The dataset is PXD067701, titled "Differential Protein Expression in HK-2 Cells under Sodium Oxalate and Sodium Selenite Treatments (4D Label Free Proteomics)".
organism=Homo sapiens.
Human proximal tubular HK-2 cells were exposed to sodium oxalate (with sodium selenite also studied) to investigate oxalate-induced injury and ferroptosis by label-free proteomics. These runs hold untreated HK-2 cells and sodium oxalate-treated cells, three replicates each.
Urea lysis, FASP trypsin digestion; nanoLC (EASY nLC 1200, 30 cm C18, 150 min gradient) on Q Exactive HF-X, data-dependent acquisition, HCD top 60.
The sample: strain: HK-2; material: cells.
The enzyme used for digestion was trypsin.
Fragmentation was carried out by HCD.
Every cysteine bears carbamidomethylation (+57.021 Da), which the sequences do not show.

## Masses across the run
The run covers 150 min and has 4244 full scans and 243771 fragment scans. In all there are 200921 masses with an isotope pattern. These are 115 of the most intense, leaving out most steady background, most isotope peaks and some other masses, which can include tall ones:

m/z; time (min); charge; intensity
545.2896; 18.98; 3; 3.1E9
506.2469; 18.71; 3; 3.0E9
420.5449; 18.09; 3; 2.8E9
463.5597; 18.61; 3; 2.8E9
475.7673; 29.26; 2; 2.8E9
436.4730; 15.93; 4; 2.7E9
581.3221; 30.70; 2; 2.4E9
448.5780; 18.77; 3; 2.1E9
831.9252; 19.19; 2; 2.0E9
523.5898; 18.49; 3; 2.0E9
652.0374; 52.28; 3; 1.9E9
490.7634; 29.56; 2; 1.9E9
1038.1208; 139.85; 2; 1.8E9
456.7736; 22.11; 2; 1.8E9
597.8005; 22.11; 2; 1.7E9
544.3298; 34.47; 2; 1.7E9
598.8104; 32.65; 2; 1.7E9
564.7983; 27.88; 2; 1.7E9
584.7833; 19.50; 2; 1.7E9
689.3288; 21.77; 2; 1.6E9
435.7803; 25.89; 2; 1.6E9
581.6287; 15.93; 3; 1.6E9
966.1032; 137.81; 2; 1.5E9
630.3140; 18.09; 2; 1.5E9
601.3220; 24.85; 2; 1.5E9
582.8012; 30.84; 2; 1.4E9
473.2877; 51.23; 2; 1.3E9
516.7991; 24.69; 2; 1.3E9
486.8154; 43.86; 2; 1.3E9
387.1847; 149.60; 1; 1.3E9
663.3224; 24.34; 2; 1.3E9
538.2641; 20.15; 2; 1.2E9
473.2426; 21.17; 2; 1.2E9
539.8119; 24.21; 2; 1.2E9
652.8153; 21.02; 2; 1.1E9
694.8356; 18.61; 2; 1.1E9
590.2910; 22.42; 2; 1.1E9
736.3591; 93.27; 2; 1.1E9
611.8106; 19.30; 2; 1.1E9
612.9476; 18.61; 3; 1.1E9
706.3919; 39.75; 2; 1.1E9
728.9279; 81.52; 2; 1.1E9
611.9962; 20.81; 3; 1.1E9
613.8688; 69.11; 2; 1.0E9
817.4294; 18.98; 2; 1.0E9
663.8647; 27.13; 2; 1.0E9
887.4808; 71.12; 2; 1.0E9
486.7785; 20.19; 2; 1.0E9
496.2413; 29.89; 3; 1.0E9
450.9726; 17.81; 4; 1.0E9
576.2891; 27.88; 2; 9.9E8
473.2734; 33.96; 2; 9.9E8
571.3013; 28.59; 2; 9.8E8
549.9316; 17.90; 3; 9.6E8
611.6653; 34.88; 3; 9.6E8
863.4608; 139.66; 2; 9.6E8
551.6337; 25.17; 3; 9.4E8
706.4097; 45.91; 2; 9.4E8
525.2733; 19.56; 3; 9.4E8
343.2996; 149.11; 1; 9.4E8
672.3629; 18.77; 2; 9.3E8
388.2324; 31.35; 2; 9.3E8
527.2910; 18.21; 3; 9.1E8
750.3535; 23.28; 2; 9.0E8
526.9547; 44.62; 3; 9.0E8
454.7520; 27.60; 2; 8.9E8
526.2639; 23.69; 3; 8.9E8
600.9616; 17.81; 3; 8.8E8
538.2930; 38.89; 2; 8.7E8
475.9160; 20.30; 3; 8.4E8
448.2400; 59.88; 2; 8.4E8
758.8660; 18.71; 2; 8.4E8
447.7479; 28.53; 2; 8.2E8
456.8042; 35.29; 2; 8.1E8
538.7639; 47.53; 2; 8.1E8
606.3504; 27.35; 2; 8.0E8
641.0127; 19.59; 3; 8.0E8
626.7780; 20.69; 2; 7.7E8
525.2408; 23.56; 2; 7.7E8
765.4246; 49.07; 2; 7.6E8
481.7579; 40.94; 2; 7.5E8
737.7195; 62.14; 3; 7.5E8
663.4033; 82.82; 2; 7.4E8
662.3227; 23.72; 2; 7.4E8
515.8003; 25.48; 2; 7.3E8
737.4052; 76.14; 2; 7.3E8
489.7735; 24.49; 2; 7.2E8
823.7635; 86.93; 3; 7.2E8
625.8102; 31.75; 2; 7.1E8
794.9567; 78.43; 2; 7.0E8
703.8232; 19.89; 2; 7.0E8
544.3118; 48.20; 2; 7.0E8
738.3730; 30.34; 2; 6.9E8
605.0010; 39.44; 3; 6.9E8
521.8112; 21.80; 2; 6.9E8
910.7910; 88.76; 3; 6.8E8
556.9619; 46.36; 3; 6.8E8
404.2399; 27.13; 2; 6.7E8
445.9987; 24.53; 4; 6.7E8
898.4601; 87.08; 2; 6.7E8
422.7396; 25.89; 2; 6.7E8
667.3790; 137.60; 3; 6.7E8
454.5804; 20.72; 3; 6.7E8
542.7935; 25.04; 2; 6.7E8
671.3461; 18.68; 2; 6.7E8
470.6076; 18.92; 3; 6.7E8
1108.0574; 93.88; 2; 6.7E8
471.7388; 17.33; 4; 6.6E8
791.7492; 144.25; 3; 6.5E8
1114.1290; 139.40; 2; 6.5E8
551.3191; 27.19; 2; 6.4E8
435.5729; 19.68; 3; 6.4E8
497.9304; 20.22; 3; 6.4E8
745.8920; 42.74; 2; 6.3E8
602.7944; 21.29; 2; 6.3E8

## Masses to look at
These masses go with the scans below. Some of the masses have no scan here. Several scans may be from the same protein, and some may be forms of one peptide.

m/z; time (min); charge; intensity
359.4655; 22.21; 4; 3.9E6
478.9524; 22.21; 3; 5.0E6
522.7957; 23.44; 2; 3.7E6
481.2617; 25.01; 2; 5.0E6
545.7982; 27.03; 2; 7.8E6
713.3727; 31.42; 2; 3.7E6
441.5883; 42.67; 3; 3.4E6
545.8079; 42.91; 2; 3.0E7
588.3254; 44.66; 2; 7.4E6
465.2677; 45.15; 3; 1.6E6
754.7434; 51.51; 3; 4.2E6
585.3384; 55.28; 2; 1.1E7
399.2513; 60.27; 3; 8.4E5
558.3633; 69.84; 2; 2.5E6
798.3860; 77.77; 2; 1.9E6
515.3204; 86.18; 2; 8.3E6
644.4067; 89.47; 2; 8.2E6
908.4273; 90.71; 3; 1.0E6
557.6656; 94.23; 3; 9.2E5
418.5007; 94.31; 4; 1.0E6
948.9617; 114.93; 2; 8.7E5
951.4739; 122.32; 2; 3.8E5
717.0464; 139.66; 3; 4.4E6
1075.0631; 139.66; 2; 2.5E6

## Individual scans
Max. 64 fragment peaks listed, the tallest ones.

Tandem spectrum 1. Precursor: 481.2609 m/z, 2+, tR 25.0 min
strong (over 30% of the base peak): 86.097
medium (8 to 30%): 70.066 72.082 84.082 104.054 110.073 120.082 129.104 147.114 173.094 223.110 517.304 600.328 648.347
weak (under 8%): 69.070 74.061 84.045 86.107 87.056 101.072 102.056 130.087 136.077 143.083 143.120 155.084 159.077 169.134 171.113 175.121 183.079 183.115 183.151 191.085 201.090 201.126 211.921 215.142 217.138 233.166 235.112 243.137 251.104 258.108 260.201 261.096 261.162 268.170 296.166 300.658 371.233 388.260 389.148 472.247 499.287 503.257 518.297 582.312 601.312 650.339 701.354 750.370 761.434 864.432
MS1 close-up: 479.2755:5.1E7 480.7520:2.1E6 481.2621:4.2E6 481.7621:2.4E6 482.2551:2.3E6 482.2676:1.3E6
Leading candidate: EAIMEQLK
How sure: very high, 99%
From: Inhibitor of nuclear factor kappa-B kinase-interacting protein (IKBIP, Q70UQ0) (or a close relative)
Interpreted peaks: imm(E-H2O) 84.045, imm(K-NH3) 84.082, imm(L/I) 86.097, imm(Q) 101.072, a1 102.056, imm(M) 104.054, y1-H2O 129.104, y1-NH3 130.087, y1 147.114, a2 173.094, b2-H2O 183.079, b2 201.090, y2 260.201, b3-H2O 296.166, y3-NH3 371.233, y3 388.260, y4 517.304, y5 648.347, y6 761.434

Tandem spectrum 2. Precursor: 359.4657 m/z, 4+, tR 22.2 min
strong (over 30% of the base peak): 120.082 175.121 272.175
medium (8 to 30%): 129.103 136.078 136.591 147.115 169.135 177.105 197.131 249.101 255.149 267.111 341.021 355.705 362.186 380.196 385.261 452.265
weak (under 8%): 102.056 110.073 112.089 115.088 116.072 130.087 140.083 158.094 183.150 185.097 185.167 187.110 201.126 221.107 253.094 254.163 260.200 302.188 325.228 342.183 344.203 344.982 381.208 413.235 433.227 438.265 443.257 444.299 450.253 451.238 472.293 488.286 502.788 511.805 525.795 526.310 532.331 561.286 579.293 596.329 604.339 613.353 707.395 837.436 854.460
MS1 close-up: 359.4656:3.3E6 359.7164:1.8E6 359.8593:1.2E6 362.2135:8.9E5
Leading candidate: EHLAQKPVFLPR
How sure: very high, 99%
From: Paired amphipathic helix protein Sin3a (SIN3A, Q96ST3)
Interpreted peaks: a1 102.056, imm(H) 110.073, imm(R-NH3) 112.089, imm(F) 120.082, y2^2+ 136.591, y1-NH3 158.094, internal PV-CO 169.135, y1 175.121, internal PV 197.131, b2-H2O 249.101, y2-H2O 254.163, y2-NH3 255.149, b2 267.111, y2 272.175, internal KPV 325.228, internal PVF 344.203, b3-H2O 362.186, b3 380.196, y3 385.261, b4-H2O 433.227, b8-H2O^2+ 443.257, internal HLAQ 450.253, b4 451.238, b8^2+ 452.265, b9^2+ 525.795, y4 532.331, b5-H2O 561.286, b5 579.293, b6 707.395

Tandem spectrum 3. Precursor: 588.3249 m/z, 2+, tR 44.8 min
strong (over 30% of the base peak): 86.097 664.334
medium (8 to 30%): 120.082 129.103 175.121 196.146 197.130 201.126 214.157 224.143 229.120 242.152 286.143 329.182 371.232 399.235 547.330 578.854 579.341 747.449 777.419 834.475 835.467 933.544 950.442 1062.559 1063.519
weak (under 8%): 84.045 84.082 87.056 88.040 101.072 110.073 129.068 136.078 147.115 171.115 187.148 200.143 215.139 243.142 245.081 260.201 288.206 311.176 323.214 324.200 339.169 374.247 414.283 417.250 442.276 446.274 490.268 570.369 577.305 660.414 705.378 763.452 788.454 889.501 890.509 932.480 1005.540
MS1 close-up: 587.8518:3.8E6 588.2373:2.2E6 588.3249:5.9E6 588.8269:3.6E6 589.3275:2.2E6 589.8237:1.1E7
Leading candidate: IGDLLSSSIDR
How sure: very high, 99%
From: Inhibitor of nuclear factor kappa-B kinase-interacting protein (IKBIP, Q70UQ0)
Interpreted peaks: imm(L/I) 86.097, imm(D) 88.040, b2 171.115, y1 175.121, b3 286.143, a4 371.232, b4 399.235, y4 490.268, y5 577.305, y6 664.334, y7 777.419, y8 890.509, y9 1005.540, y10 1062.559

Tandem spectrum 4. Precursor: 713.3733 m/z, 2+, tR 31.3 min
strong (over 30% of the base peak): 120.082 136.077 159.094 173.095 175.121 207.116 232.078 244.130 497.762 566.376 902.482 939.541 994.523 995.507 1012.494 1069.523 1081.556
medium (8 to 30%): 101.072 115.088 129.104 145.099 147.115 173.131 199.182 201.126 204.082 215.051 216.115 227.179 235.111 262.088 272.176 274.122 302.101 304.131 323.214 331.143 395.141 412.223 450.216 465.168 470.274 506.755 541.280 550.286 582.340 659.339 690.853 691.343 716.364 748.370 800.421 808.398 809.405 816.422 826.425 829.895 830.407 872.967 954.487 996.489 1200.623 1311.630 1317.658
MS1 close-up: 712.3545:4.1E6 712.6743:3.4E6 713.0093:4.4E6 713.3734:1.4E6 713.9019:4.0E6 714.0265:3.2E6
Leading candidate: TAALGPDSMGGPVPR
How sure: very high, 99%
From: Protein YIF1A (YIF1A, O95070)
Interpreted peaks: a2 145.099, b2 173.095, y1 175.121, b3 244.130, y2 272.176, y10^2+ 506.755, y6 582.340, y8 800.421, y10 1012.494, y11 1069.523

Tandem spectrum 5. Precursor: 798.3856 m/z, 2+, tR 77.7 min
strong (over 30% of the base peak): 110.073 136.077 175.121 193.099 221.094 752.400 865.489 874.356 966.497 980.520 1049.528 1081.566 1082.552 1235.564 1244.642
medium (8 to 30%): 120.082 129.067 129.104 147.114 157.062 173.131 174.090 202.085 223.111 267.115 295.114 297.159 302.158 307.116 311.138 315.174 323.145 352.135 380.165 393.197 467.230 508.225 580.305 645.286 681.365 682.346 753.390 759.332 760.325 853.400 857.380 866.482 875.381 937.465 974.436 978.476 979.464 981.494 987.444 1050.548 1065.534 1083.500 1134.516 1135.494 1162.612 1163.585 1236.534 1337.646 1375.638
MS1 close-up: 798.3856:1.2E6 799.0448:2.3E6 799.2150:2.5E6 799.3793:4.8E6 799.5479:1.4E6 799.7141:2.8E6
Leading candidate: GYMYTDLATIYER
How sure: very high, 99%
From: V-type proton ATPase subunit B, brain isoform (ATP6V1B2, P21281) (or a close relative)
Interpreted peaks: imm(Y) 136.077, y1 175.121, a2 193.099, b2 221.094, b3 352.135, y3 467.230, y4 580.305, y5 681.365, y6 752.400, y7 865.489, y8 980.520, y9 1081.566, y10 1244.642

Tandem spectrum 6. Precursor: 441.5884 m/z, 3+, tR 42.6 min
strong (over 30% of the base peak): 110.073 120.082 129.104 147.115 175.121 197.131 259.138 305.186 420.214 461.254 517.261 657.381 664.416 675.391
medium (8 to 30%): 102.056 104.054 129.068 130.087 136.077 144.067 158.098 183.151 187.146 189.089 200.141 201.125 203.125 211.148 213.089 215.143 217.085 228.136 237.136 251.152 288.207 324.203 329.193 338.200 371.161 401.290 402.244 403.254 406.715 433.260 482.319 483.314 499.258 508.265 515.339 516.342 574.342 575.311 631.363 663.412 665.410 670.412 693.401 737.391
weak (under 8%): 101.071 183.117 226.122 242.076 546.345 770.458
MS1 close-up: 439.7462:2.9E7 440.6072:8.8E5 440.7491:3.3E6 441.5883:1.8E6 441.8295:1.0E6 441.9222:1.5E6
Leading candidate: EIVHLTLPDGTK
How sure: high, 90%
From: V-type proton ATPase subunit B, brain isoform (ATP6V1B2, P21281)
Interpreted peaks: a1 102.056, imm(H) 110.073, y1-H2O 129.104, y1-NH3 130.087, y1 147.115, a2 215.143, y5^2+ 259.138, y3 305.186, b6-H2O^2+ 338.200, internal PDGT 371.161, y4 420.214, b4-H2O 461.254, y5-H2O 499.258, b5-H2O 574.342, a6 665.410, b6-H2O 675.391, b6 693.401

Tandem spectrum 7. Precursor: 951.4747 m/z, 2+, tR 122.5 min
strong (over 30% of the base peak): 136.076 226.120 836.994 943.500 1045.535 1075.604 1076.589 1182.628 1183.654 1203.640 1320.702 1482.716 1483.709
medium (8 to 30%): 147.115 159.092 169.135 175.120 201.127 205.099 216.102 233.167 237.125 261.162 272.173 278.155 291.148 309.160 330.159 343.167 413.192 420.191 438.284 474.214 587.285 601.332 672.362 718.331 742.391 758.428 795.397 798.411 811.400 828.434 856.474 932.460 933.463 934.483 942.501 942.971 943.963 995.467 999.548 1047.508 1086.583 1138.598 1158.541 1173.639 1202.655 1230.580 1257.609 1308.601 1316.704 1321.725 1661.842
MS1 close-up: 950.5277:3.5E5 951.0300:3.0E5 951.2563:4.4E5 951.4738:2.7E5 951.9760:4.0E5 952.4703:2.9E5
Leading candidate: FGSQPQVYNDFLDIMK
How sure: low, 55%
From: Paired amphipathic helix protein Sin3a (SIN3A, Q96ST3), if the peptide is right
Interpreted peaks: imm(Y) 136.076, y1 147.115, b2 205.099, y2 278.155, b4 420.191, y5-H2O 601.332, y8 995.467, y9 1158.541, y10 1257.609, y12 1482.716, y12 iso1 1483.709

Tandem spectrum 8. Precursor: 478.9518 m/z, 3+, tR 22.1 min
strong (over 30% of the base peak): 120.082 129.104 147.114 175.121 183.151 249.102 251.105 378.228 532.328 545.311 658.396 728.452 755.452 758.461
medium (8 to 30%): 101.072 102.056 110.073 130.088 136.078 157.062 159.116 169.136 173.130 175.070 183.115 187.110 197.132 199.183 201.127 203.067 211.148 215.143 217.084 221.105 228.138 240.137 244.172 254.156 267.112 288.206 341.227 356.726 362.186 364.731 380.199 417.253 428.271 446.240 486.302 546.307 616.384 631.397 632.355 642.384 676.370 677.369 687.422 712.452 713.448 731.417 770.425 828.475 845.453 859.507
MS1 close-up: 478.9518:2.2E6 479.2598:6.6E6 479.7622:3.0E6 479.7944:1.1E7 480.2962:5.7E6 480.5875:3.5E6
The same neutral mass as scan 2, at another charge and at about the same time. Shared peaks include scan 2's b2, b3, y1 and y4.
Leading candidate: EHLAQKPVFLPR
How sure: very high, 99%
From: Paired amphipathic helix protein Sin3a (SIN3A, Q96ST3)
Interpreted peaks: imm(Q) 101.072, a1 102.056, imm(H) 110.073, imm(F) 120.082, y1 175.121, b2-H2O 249.102, b2 267.112, b3-H2O 362.186, y6^2+ 364.731, b3 380.199, y4 532.328, y5 631.397, y6 728.452
Apparently also in the isolation window: SDPIQEIR [z=2] - b2 203.067, y2 288.206, y3 417.253, y4 545.311, y5 658.396, y6 755.452

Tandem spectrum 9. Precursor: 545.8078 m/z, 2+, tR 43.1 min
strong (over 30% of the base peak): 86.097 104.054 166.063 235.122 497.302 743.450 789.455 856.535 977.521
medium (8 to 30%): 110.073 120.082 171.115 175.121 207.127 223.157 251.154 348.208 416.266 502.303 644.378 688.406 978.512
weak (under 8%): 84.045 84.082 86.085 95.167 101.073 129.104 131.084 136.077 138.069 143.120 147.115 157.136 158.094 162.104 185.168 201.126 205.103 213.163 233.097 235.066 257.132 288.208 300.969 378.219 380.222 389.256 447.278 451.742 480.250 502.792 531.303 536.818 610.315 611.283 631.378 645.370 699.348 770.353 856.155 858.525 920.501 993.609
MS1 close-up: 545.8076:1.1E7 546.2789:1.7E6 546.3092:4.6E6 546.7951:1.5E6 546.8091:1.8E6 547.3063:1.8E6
Leading candidate: VAMTGEITLR
How sure: very high, 99%
From: Lon protease homolog 2, peroxisomal (LONP2, Q86WA8)
Interpreted peaks: imm(E-H2O) 84.045, imm(L/I) 86.097, imm(M) 104.054, a2 143.120, y1-NH3 158.094, b2 171.115, y1 175.121, y2 288.208, y3 389.256, y8-H2O^2+ 451.742, y5 631.378, y6 688.406, y7 789.455, y8 920.501

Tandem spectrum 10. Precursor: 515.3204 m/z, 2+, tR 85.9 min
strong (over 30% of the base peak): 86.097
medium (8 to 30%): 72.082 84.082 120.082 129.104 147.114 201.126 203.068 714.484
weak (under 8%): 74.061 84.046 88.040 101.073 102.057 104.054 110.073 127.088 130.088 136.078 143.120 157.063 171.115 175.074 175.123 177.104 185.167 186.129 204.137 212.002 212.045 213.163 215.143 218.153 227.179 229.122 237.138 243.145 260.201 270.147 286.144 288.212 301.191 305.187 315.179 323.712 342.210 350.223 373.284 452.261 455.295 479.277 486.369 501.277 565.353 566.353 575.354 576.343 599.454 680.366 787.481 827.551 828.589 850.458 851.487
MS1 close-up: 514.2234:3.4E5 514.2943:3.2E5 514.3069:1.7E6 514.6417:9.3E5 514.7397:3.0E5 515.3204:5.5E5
Leading candidate: SDIDIILLK
How sure: high, 95%
From: Transportin-1 (TNPO1, Q92973)
Interpreted peaks: imm(K-NH3) 84.082, imm(L/I) 86.097, imm(D) 88.040, y1-H2O 129.104, y1-NH3 130.088, y1 147.114, a2 175.074, b2 203.068, y2 260.201, y3 373.284, y4 486.369, y5 599.454, y6 714.484

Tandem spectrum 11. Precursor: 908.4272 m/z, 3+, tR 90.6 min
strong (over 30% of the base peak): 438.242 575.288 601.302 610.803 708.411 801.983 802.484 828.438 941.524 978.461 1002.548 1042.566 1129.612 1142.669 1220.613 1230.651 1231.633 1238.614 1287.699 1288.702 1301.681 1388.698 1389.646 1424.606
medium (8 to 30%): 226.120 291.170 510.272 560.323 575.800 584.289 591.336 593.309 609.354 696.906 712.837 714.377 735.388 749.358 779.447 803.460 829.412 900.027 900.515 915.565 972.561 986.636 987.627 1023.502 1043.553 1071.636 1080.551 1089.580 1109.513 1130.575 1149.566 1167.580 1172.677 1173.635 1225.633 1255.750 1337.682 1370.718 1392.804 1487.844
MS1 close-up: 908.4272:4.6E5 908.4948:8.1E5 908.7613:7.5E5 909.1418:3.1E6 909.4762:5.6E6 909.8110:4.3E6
Leading candidate: TVNCVSWNPQIPSMMASASDDGTVR
How sure: low, 60%
From: WD repeat-containing protein 26 (WDR26, Q9H7D7), if the peptide is right
Interpreted peaks: y10 978.461, y14 1424.606

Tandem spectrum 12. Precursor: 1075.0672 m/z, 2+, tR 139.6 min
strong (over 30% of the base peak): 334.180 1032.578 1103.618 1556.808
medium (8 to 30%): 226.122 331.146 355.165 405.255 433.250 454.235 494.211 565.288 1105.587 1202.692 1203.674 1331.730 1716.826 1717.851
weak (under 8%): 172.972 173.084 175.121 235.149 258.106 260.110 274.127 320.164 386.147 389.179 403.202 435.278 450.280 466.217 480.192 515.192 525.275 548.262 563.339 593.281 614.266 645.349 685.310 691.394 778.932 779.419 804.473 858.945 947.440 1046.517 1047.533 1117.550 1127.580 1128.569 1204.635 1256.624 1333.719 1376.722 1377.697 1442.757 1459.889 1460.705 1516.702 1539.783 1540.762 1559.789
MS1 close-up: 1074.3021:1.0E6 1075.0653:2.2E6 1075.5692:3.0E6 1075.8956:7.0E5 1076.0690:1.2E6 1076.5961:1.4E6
Leading candidate: LGYVCPQEVAPMLQQFIR
How sure: very high, 99%
From: Transportin-1 (TNPO1, Q92973) (or a close relative)
Interpreted peaks: y1 175.121, internal PQ 226.122, internal VC 260.110, internal GYV 320.164, b3 334.180, internal PQE 355.165, a4 405.255, b4 433.250, y3 435.278, internal PQEV 454.235, internal PQEVA 525.275, y4 563.339, a5 565.288, b5 593.281, y5 691.394, y13^2+ 778.932, y6 804.473, y14^2+ 858.945, b8 947.440, y8 1032.578, b9 1046.517, y9 1103.618, b10 1117.550, y10 1202.692, y11 1331.730, y12-NH3 1442.757

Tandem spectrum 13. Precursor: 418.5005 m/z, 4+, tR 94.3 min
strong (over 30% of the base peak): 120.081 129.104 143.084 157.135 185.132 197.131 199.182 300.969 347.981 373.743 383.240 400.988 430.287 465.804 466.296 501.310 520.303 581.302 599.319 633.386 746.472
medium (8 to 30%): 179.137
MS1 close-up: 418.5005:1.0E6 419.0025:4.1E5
Leading candidate: QILEDAAALIIHHVK
How sure: very high, 99%
From: Paired amphipathic helix protein Sin3a (SIN3A, Q96ST3)
Interpreted peaks: y1-H2O 129.104, y6^2+ 373.743, y3 383.240, y7^2+ 430.287, y8^2+ 465.804, y9^2+ 501.310, y4 520.303, b5-H2O 581.302, b5 599.319, y5 633.386, y6 746.472

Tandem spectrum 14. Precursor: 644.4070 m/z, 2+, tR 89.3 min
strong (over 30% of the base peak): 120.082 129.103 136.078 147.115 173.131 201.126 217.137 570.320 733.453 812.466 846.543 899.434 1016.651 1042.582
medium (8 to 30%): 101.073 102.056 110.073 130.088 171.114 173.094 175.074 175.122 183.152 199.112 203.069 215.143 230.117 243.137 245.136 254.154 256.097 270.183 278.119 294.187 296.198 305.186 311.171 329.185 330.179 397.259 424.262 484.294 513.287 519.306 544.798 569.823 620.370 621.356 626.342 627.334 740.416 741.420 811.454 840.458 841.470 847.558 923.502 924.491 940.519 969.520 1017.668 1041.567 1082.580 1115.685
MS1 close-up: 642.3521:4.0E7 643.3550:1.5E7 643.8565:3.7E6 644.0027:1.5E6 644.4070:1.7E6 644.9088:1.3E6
Leading candidate: ATVGILITTIASK
How sure: very high, 99%
From: Transportin-1 (TNPO1, Q92973)
Interpreted peaks: y1-H2O 129.103, y1-NH3 130.088, y1 147.115, b2 173.094, b3-H2O 254.154, internal VGI 270.183, y3 305.186, b4-H2O 311.171, b4 329.185, b5-H2O 424.262, y6 620.370, y7 733.453, y8 846.543, y10 1016.651

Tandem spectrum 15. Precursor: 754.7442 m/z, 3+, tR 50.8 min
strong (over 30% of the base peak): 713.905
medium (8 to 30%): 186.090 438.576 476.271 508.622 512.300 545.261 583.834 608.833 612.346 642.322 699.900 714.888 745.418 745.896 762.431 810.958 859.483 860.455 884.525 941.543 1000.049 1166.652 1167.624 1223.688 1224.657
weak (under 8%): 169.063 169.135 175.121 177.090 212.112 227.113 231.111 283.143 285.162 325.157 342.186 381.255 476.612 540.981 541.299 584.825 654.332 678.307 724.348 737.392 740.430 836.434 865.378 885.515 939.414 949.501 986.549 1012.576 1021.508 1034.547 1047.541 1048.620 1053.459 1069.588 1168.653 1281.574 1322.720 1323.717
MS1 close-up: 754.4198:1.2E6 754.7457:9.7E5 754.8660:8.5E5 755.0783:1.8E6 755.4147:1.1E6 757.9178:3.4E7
Leading candidate: SRPPEERPPGLPLPPPPPSSSA
How sure: high, 90%
From: Protein PRRC2A (PRRC2A, P48634)
Interpreted peaks: y2 177.090, b2-NH3 227.113, internal GLPL 381.255, y6 545.261, b11^2+ 608.833, y7 642.322, b13^2+ 713.905, b14^2+ 762.431, b15^2+ 810.958, y9 836.434, b16^2+ 859.483, b8 949.501, b19^2+ 1000.049

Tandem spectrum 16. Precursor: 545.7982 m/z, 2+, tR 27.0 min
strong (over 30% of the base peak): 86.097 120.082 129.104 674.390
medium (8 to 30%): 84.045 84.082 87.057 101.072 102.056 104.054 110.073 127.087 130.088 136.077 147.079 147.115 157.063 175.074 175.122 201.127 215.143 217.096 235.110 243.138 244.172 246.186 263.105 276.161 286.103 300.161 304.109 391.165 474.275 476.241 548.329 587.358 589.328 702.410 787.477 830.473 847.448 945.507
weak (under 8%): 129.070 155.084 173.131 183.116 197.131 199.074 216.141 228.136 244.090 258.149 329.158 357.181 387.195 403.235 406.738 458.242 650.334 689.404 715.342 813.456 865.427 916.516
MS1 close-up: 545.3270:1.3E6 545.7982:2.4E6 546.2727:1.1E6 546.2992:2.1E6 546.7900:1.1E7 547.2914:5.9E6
Leading candidate: SSEISLAVER
How sure: very high, 99%
From: Protein PRRC2A (PRRC2A, P48634)
Interpreted peaks: imm(E-H2O) 84.045, imm(L/I) 86.097, imm(E) 102.056, a2 147.079, b2-H2O 157.063, b2 175.074, y1 175.122, b3-H2O 286.103, internal AVE 300.161, b3 304.109, y3 403.235, y4 474.275, y5 587.358, y6 674.390, y7 787.477, y8 916.516

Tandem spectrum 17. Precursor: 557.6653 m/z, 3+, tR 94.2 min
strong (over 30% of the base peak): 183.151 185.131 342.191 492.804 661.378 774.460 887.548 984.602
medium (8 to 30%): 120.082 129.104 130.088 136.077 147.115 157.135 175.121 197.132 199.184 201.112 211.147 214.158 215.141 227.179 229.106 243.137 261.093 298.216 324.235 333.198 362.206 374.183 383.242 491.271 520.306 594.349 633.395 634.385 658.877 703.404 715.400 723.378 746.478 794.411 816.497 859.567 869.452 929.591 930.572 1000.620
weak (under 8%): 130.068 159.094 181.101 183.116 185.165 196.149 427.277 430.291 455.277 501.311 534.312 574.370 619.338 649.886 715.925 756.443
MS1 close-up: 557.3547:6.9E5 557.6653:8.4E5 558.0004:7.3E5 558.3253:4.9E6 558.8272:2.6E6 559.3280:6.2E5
The same neutral mass as scan 13, at another charge and at about the same time. Shared peaks include scan 13's y3, y4, y5, y6, y7^2+ and y9^2+.
Leading candidate: QILEDAAALIIHHVK
How sure: very high, 99%
From: Paired amphipathic helix protein Sin3a (SIN3A, Q96ST3)
Interpreted peaks: y1-H2O 129.104, y1-NH3 130.088, y1 147.115, a2 214.158, internal ALI 298.216, y3 383.242, y7^2+ 430.291, y9-NH3^2+ 492.804, y9^2+ 501.311, y4 520.306, y11^2+ 594.349, y5 633.395, y12^2+ 658.877, y13^2+ 715.400, b7-H2O 723.378, y6 746.478, b8-H2O 794.411, y7 859.567, y8 930.572, y9-NH3 984.602

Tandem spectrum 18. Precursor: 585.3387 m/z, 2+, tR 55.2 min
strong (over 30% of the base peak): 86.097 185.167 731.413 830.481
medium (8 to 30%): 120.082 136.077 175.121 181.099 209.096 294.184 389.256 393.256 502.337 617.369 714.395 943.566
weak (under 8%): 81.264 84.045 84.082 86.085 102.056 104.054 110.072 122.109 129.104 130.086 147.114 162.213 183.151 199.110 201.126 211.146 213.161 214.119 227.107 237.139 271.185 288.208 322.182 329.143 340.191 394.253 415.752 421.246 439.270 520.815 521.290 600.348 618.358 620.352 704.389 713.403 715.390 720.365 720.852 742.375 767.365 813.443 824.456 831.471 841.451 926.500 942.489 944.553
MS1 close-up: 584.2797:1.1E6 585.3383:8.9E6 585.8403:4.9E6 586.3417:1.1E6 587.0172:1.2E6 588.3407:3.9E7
Leading candidate: EPLVNDLTLR
How sure: very high, 99%
From: Inhibitor of nuclear factor kappa-B kinase-interacting protein (IKBIP, Q70UQ0)
Interpreted peaks: imm(E-H2O) 84.045, imm(L/I) 86.097, a1 102.056, y1 175.121, internal PL-CO 183.151, internal LV-CO 185.167, a2 199.110, b2-H2O 209.096, internal PL 211.146, internal LV 213.161, internal VN 214.119, b2 227.107, y2 288.208, b3-H2O 322.182, b3 340.191, y3 389.256, b4-H2O 421.246, y4 502.337, y9^2+ 520.815, y5-NH3 600.348, y5 617.369, y6-H2O 713.403, y6-NH3 714.395, y6 731.413, y7 830.481, y8 943.566

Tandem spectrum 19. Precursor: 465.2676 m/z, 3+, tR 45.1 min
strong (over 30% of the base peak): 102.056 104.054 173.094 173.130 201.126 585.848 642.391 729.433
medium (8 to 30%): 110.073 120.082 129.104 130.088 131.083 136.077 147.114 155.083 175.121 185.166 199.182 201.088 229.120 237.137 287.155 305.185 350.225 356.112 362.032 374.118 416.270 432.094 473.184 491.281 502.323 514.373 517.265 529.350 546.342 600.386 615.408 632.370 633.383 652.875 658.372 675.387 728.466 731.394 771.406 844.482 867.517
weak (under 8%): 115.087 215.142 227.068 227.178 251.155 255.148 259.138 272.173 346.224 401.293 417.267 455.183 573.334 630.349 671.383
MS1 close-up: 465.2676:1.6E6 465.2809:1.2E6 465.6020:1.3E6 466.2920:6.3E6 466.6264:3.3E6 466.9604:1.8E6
Relative to scan 6, the neutral mass is about 71.04 Da heavier. Shared peaks include that scan's y1, y3 and y5^2+.
Leading candidate: AEIVHLTLPDGTK
How sure: very high, 99%
From: V-type proton ATPase subunit B, brain isoform (ATP6V1B2, P21281)
Interpreted peaks: imm(E) 102.056, imm(H) 110.073, y1-H2O 129.104, y1-NH3 130.088, y1 147.114, a2 173.094, b2 201.088, y5^2+ 259.138, y3 305.185, y9^2+ 491.281, y5 517.265, y6 630.349, y12-H2O^2+ 652.875, y7 731.394, y8 844.482

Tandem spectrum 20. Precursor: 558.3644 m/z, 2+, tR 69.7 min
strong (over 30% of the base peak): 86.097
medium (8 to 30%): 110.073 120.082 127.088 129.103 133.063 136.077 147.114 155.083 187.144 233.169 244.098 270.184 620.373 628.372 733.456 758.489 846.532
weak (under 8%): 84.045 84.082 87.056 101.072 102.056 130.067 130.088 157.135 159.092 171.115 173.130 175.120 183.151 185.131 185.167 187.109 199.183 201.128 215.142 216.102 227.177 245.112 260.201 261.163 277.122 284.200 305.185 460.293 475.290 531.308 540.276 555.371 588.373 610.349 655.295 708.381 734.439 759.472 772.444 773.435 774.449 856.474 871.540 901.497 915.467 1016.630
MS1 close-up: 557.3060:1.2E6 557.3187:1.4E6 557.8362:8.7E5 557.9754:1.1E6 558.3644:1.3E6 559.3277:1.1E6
Compared with scan 14, the neutral mass is about 172.09 Da lighter. Recurring here: that scan's y1, y3, y6, y7, y8 and y10.
Leading candidate: VGILITTIASK
How sure: moderate, 75%
From: Transportin-1 (TNPO1, Q92973), if the peptide is right
Interpreted peaks: imm(K-NH3) 84.082, imm(L/I) 86.097, a2 129.103, y1-NH3 130.088, y1 147.114, b3 270.184, internal GIL 284.200, y3 305.185, y6 620.373, y7 733.456, y8 846.532, y10 1016.630

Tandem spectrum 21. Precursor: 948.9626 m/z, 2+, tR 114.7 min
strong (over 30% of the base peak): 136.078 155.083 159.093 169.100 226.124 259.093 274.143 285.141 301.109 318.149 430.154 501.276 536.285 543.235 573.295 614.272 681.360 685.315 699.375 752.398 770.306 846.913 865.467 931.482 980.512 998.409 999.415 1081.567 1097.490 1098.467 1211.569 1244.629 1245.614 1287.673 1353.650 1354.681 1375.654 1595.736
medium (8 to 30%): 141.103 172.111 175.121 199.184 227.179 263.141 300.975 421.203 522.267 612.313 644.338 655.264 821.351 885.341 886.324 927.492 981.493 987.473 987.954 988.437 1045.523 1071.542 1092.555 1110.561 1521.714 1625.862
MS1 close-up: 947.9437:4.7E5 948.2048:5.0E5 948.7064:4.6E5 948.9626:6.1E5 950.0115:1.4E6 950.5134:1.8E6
Compared with scan 5, this peptide measures about 301.15 Da heavier. Recurring here: that scan's y1, y5, y6, y8, y9 and y10.
Leading candidate: GFPGYMYTDLATIYER
How sure: very high, 99%
From: V-type proton ATPase subunit B, brain isoform (ATP6V1B2, P21281) (or a close relative)
Interpreted peaks: imm(Y) 136.078, y1 175.121, internal PGY 318.149, y5 681.360, y6 752.398, y14^2+ 846.913, y7 865.467, y8 980.512, y9 1081.567, y10 1244.629, y11 1375.654, y12-NH3 1521.714, y13 1595.736

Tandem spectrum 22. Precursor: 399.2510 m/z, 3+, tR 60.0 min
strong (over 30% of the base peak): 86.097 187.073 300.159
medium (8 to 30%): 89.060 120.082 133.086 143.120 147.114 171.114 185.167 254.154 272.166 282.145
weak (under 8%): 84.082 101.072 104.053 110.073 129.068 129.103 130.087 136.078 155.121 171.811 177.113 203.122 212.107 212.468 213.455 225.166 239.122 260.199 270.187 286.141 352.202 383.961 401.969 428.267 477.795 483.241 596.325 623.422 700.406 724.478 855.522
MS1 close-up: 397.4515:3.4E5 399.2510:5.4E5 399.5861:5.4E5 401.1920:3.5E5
Leading candidate: AGLVMTHLILK
How sure: very high, 99%
From: Condensin complex subunit 1 (NCAPD2, Q15021)
Interpreted peaks: imm(K-NH3) 84.082, imm(L/I) 86.097, a2 101.072, imm(M) 104.053, imm(H) 110.073, b2 129.068, y1-H2O 129.103, y1-NH3 130.087, y1 147.114, y2 260.199, internal THL 352.202, y7^2+ 428.267, y8^2+ 477.795, internal MTHL 483.241, y5 623.422, y6 724.478, y7 855.522

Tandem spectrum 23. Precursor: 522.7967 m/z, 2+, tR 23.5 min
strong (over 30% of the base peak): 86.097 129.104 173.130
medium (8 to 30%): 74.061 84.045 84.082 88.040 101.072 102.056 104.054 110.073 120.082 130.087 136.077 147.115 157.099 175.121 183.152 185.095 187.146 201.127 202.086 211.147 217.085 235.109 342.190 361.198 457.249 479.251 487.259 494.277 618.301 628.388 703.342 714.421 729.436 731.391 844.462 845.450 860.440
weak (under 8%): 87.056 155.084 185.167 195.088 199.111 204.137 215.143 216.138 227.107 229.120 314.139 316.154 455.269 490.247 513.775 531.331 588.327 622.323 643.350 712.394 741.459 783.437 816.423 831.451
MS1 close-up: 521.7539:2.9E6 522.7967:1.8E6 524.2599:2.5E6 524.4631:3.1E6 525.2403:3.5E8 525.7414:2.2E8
Leading candidate: SIDTPGVISR
How sure: very high, 99%
From: Paired amphipathic helix protein Sin3a (SIN3A, Q96ST3)
Interpreted peaks: imm(T) 74.061, imm(L/I) 86.097, imm(D) 88.040, a2 173.130, y1 175.121, b2 201.127, internal DTP 314.139, b3 316.154, y5 531.331, y6 628.388, y7 729.436, b8 783.437, y8 844.462

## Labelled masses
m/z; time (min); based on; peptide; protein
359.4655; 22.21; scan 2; EHLAQKPVFLPR; SIN3A
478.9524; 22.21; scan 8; EHLAQKPVFLPR; SIN3A
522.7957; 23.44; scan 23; SIDTPGVISR; SIN3A
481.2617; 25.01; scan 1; EAIMEQLK; IKBIP (or a close relative)
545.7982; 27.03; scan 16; SSEISLAVER; PRRC2A
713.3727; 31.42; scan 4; TAALGPDSMGGPVPR; YIF1A
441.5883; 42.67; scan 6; EIVHLTLPDGTK; ATP6V1B2
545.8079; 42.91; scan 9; VAMTGEITLR; LONP2
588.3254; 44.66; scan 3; IGDLLSSSIDR; IKBIP
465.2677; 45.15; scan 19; AEIVHLTLPDGTK; ATP6V1B2
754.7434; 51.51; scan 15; SRPPEERPPGLPLPPPPPSSSA; PRRC2A
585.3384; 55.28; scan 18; EPLVNDLTLR; IKBIP
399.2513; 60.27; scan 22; AGLVMTHLILK; NCAPD2
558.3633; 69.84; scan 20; VGILITTIASK (uncertain); TNPO1, if the peptide is right
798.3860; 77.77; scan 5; GYMYTDLATIYER; ATP6V1B2 (or a close relative)
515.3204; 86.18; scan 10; SDIDIILLK; TNPO1
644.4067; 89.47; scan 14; ATVGILITTIASK; TNPO1
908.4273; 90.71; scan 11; TVNCVSWNPQIPSMMASASDDGTVR (uncertain); WDR26, if the peptide is right
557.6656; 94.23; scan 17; QILEDAAALIIHHVK; SIN3A
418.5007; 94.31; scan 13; QILEDAAALIIHHVK; SIN3A
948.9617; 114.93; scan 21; GFPGYMYTDLATIYER; ATP6V1B2 (or a close relative)
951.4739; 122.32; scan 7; FGSQPQVYNDFLDIMK (uncertain); SIN3A, if the peptide is right
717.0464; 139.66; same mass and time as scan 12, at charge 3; LGYVCPQEVAPMLQQFIR; TNPO1 (or a close relative)
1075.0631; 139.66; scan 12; LGYVCPQEVAPMLQQFIR; TNPO1 (or a close relative)

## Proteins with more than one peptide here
- Scans 1, 3 and 18: 3 peptides of Inhibitor of nuclear factor kappa-B kinase-interacting protein (IKBIP, Q70UQ0). These scans cover residues 104-111, 214-224 and 295-304 of its 350 residues. 1 of the peptides could also come from a close relative.
- Scans 2, 8, 13, 17 and 23: 3 peptides of Paired amphipathic helix protein Sin3a (SIN3A, Q96ST3). These scans cover residues 158-167, 785-799 and 1117-1128 of its 1273 residues. Scan 7 may belong here too.
- Scans 5, 6, 19 and 21: 4 peptides of V-type proton ATPase subunit B, brain isoform (ATP6V1B2, P21281). These scans cover residues 69-81 and 322-337 of its 511 residues. 2 of the peptides could also come from a close relative.
- Scans 10, 12 and 14: 3 peptides of Transportin-1 (TNPO1, Q92973). These scans cover residues 116-128, 319-327 and 786-803 of its 898 residues. 1 of the peptides could also come from a close relative. Scan 20 may belong here too.
- Scans 15 and 16: 2 peptides of Protein PRRC2A (PRRC2A, P48634). These scans cover residues 457-466 and 1440-1461 of its 2157 residues.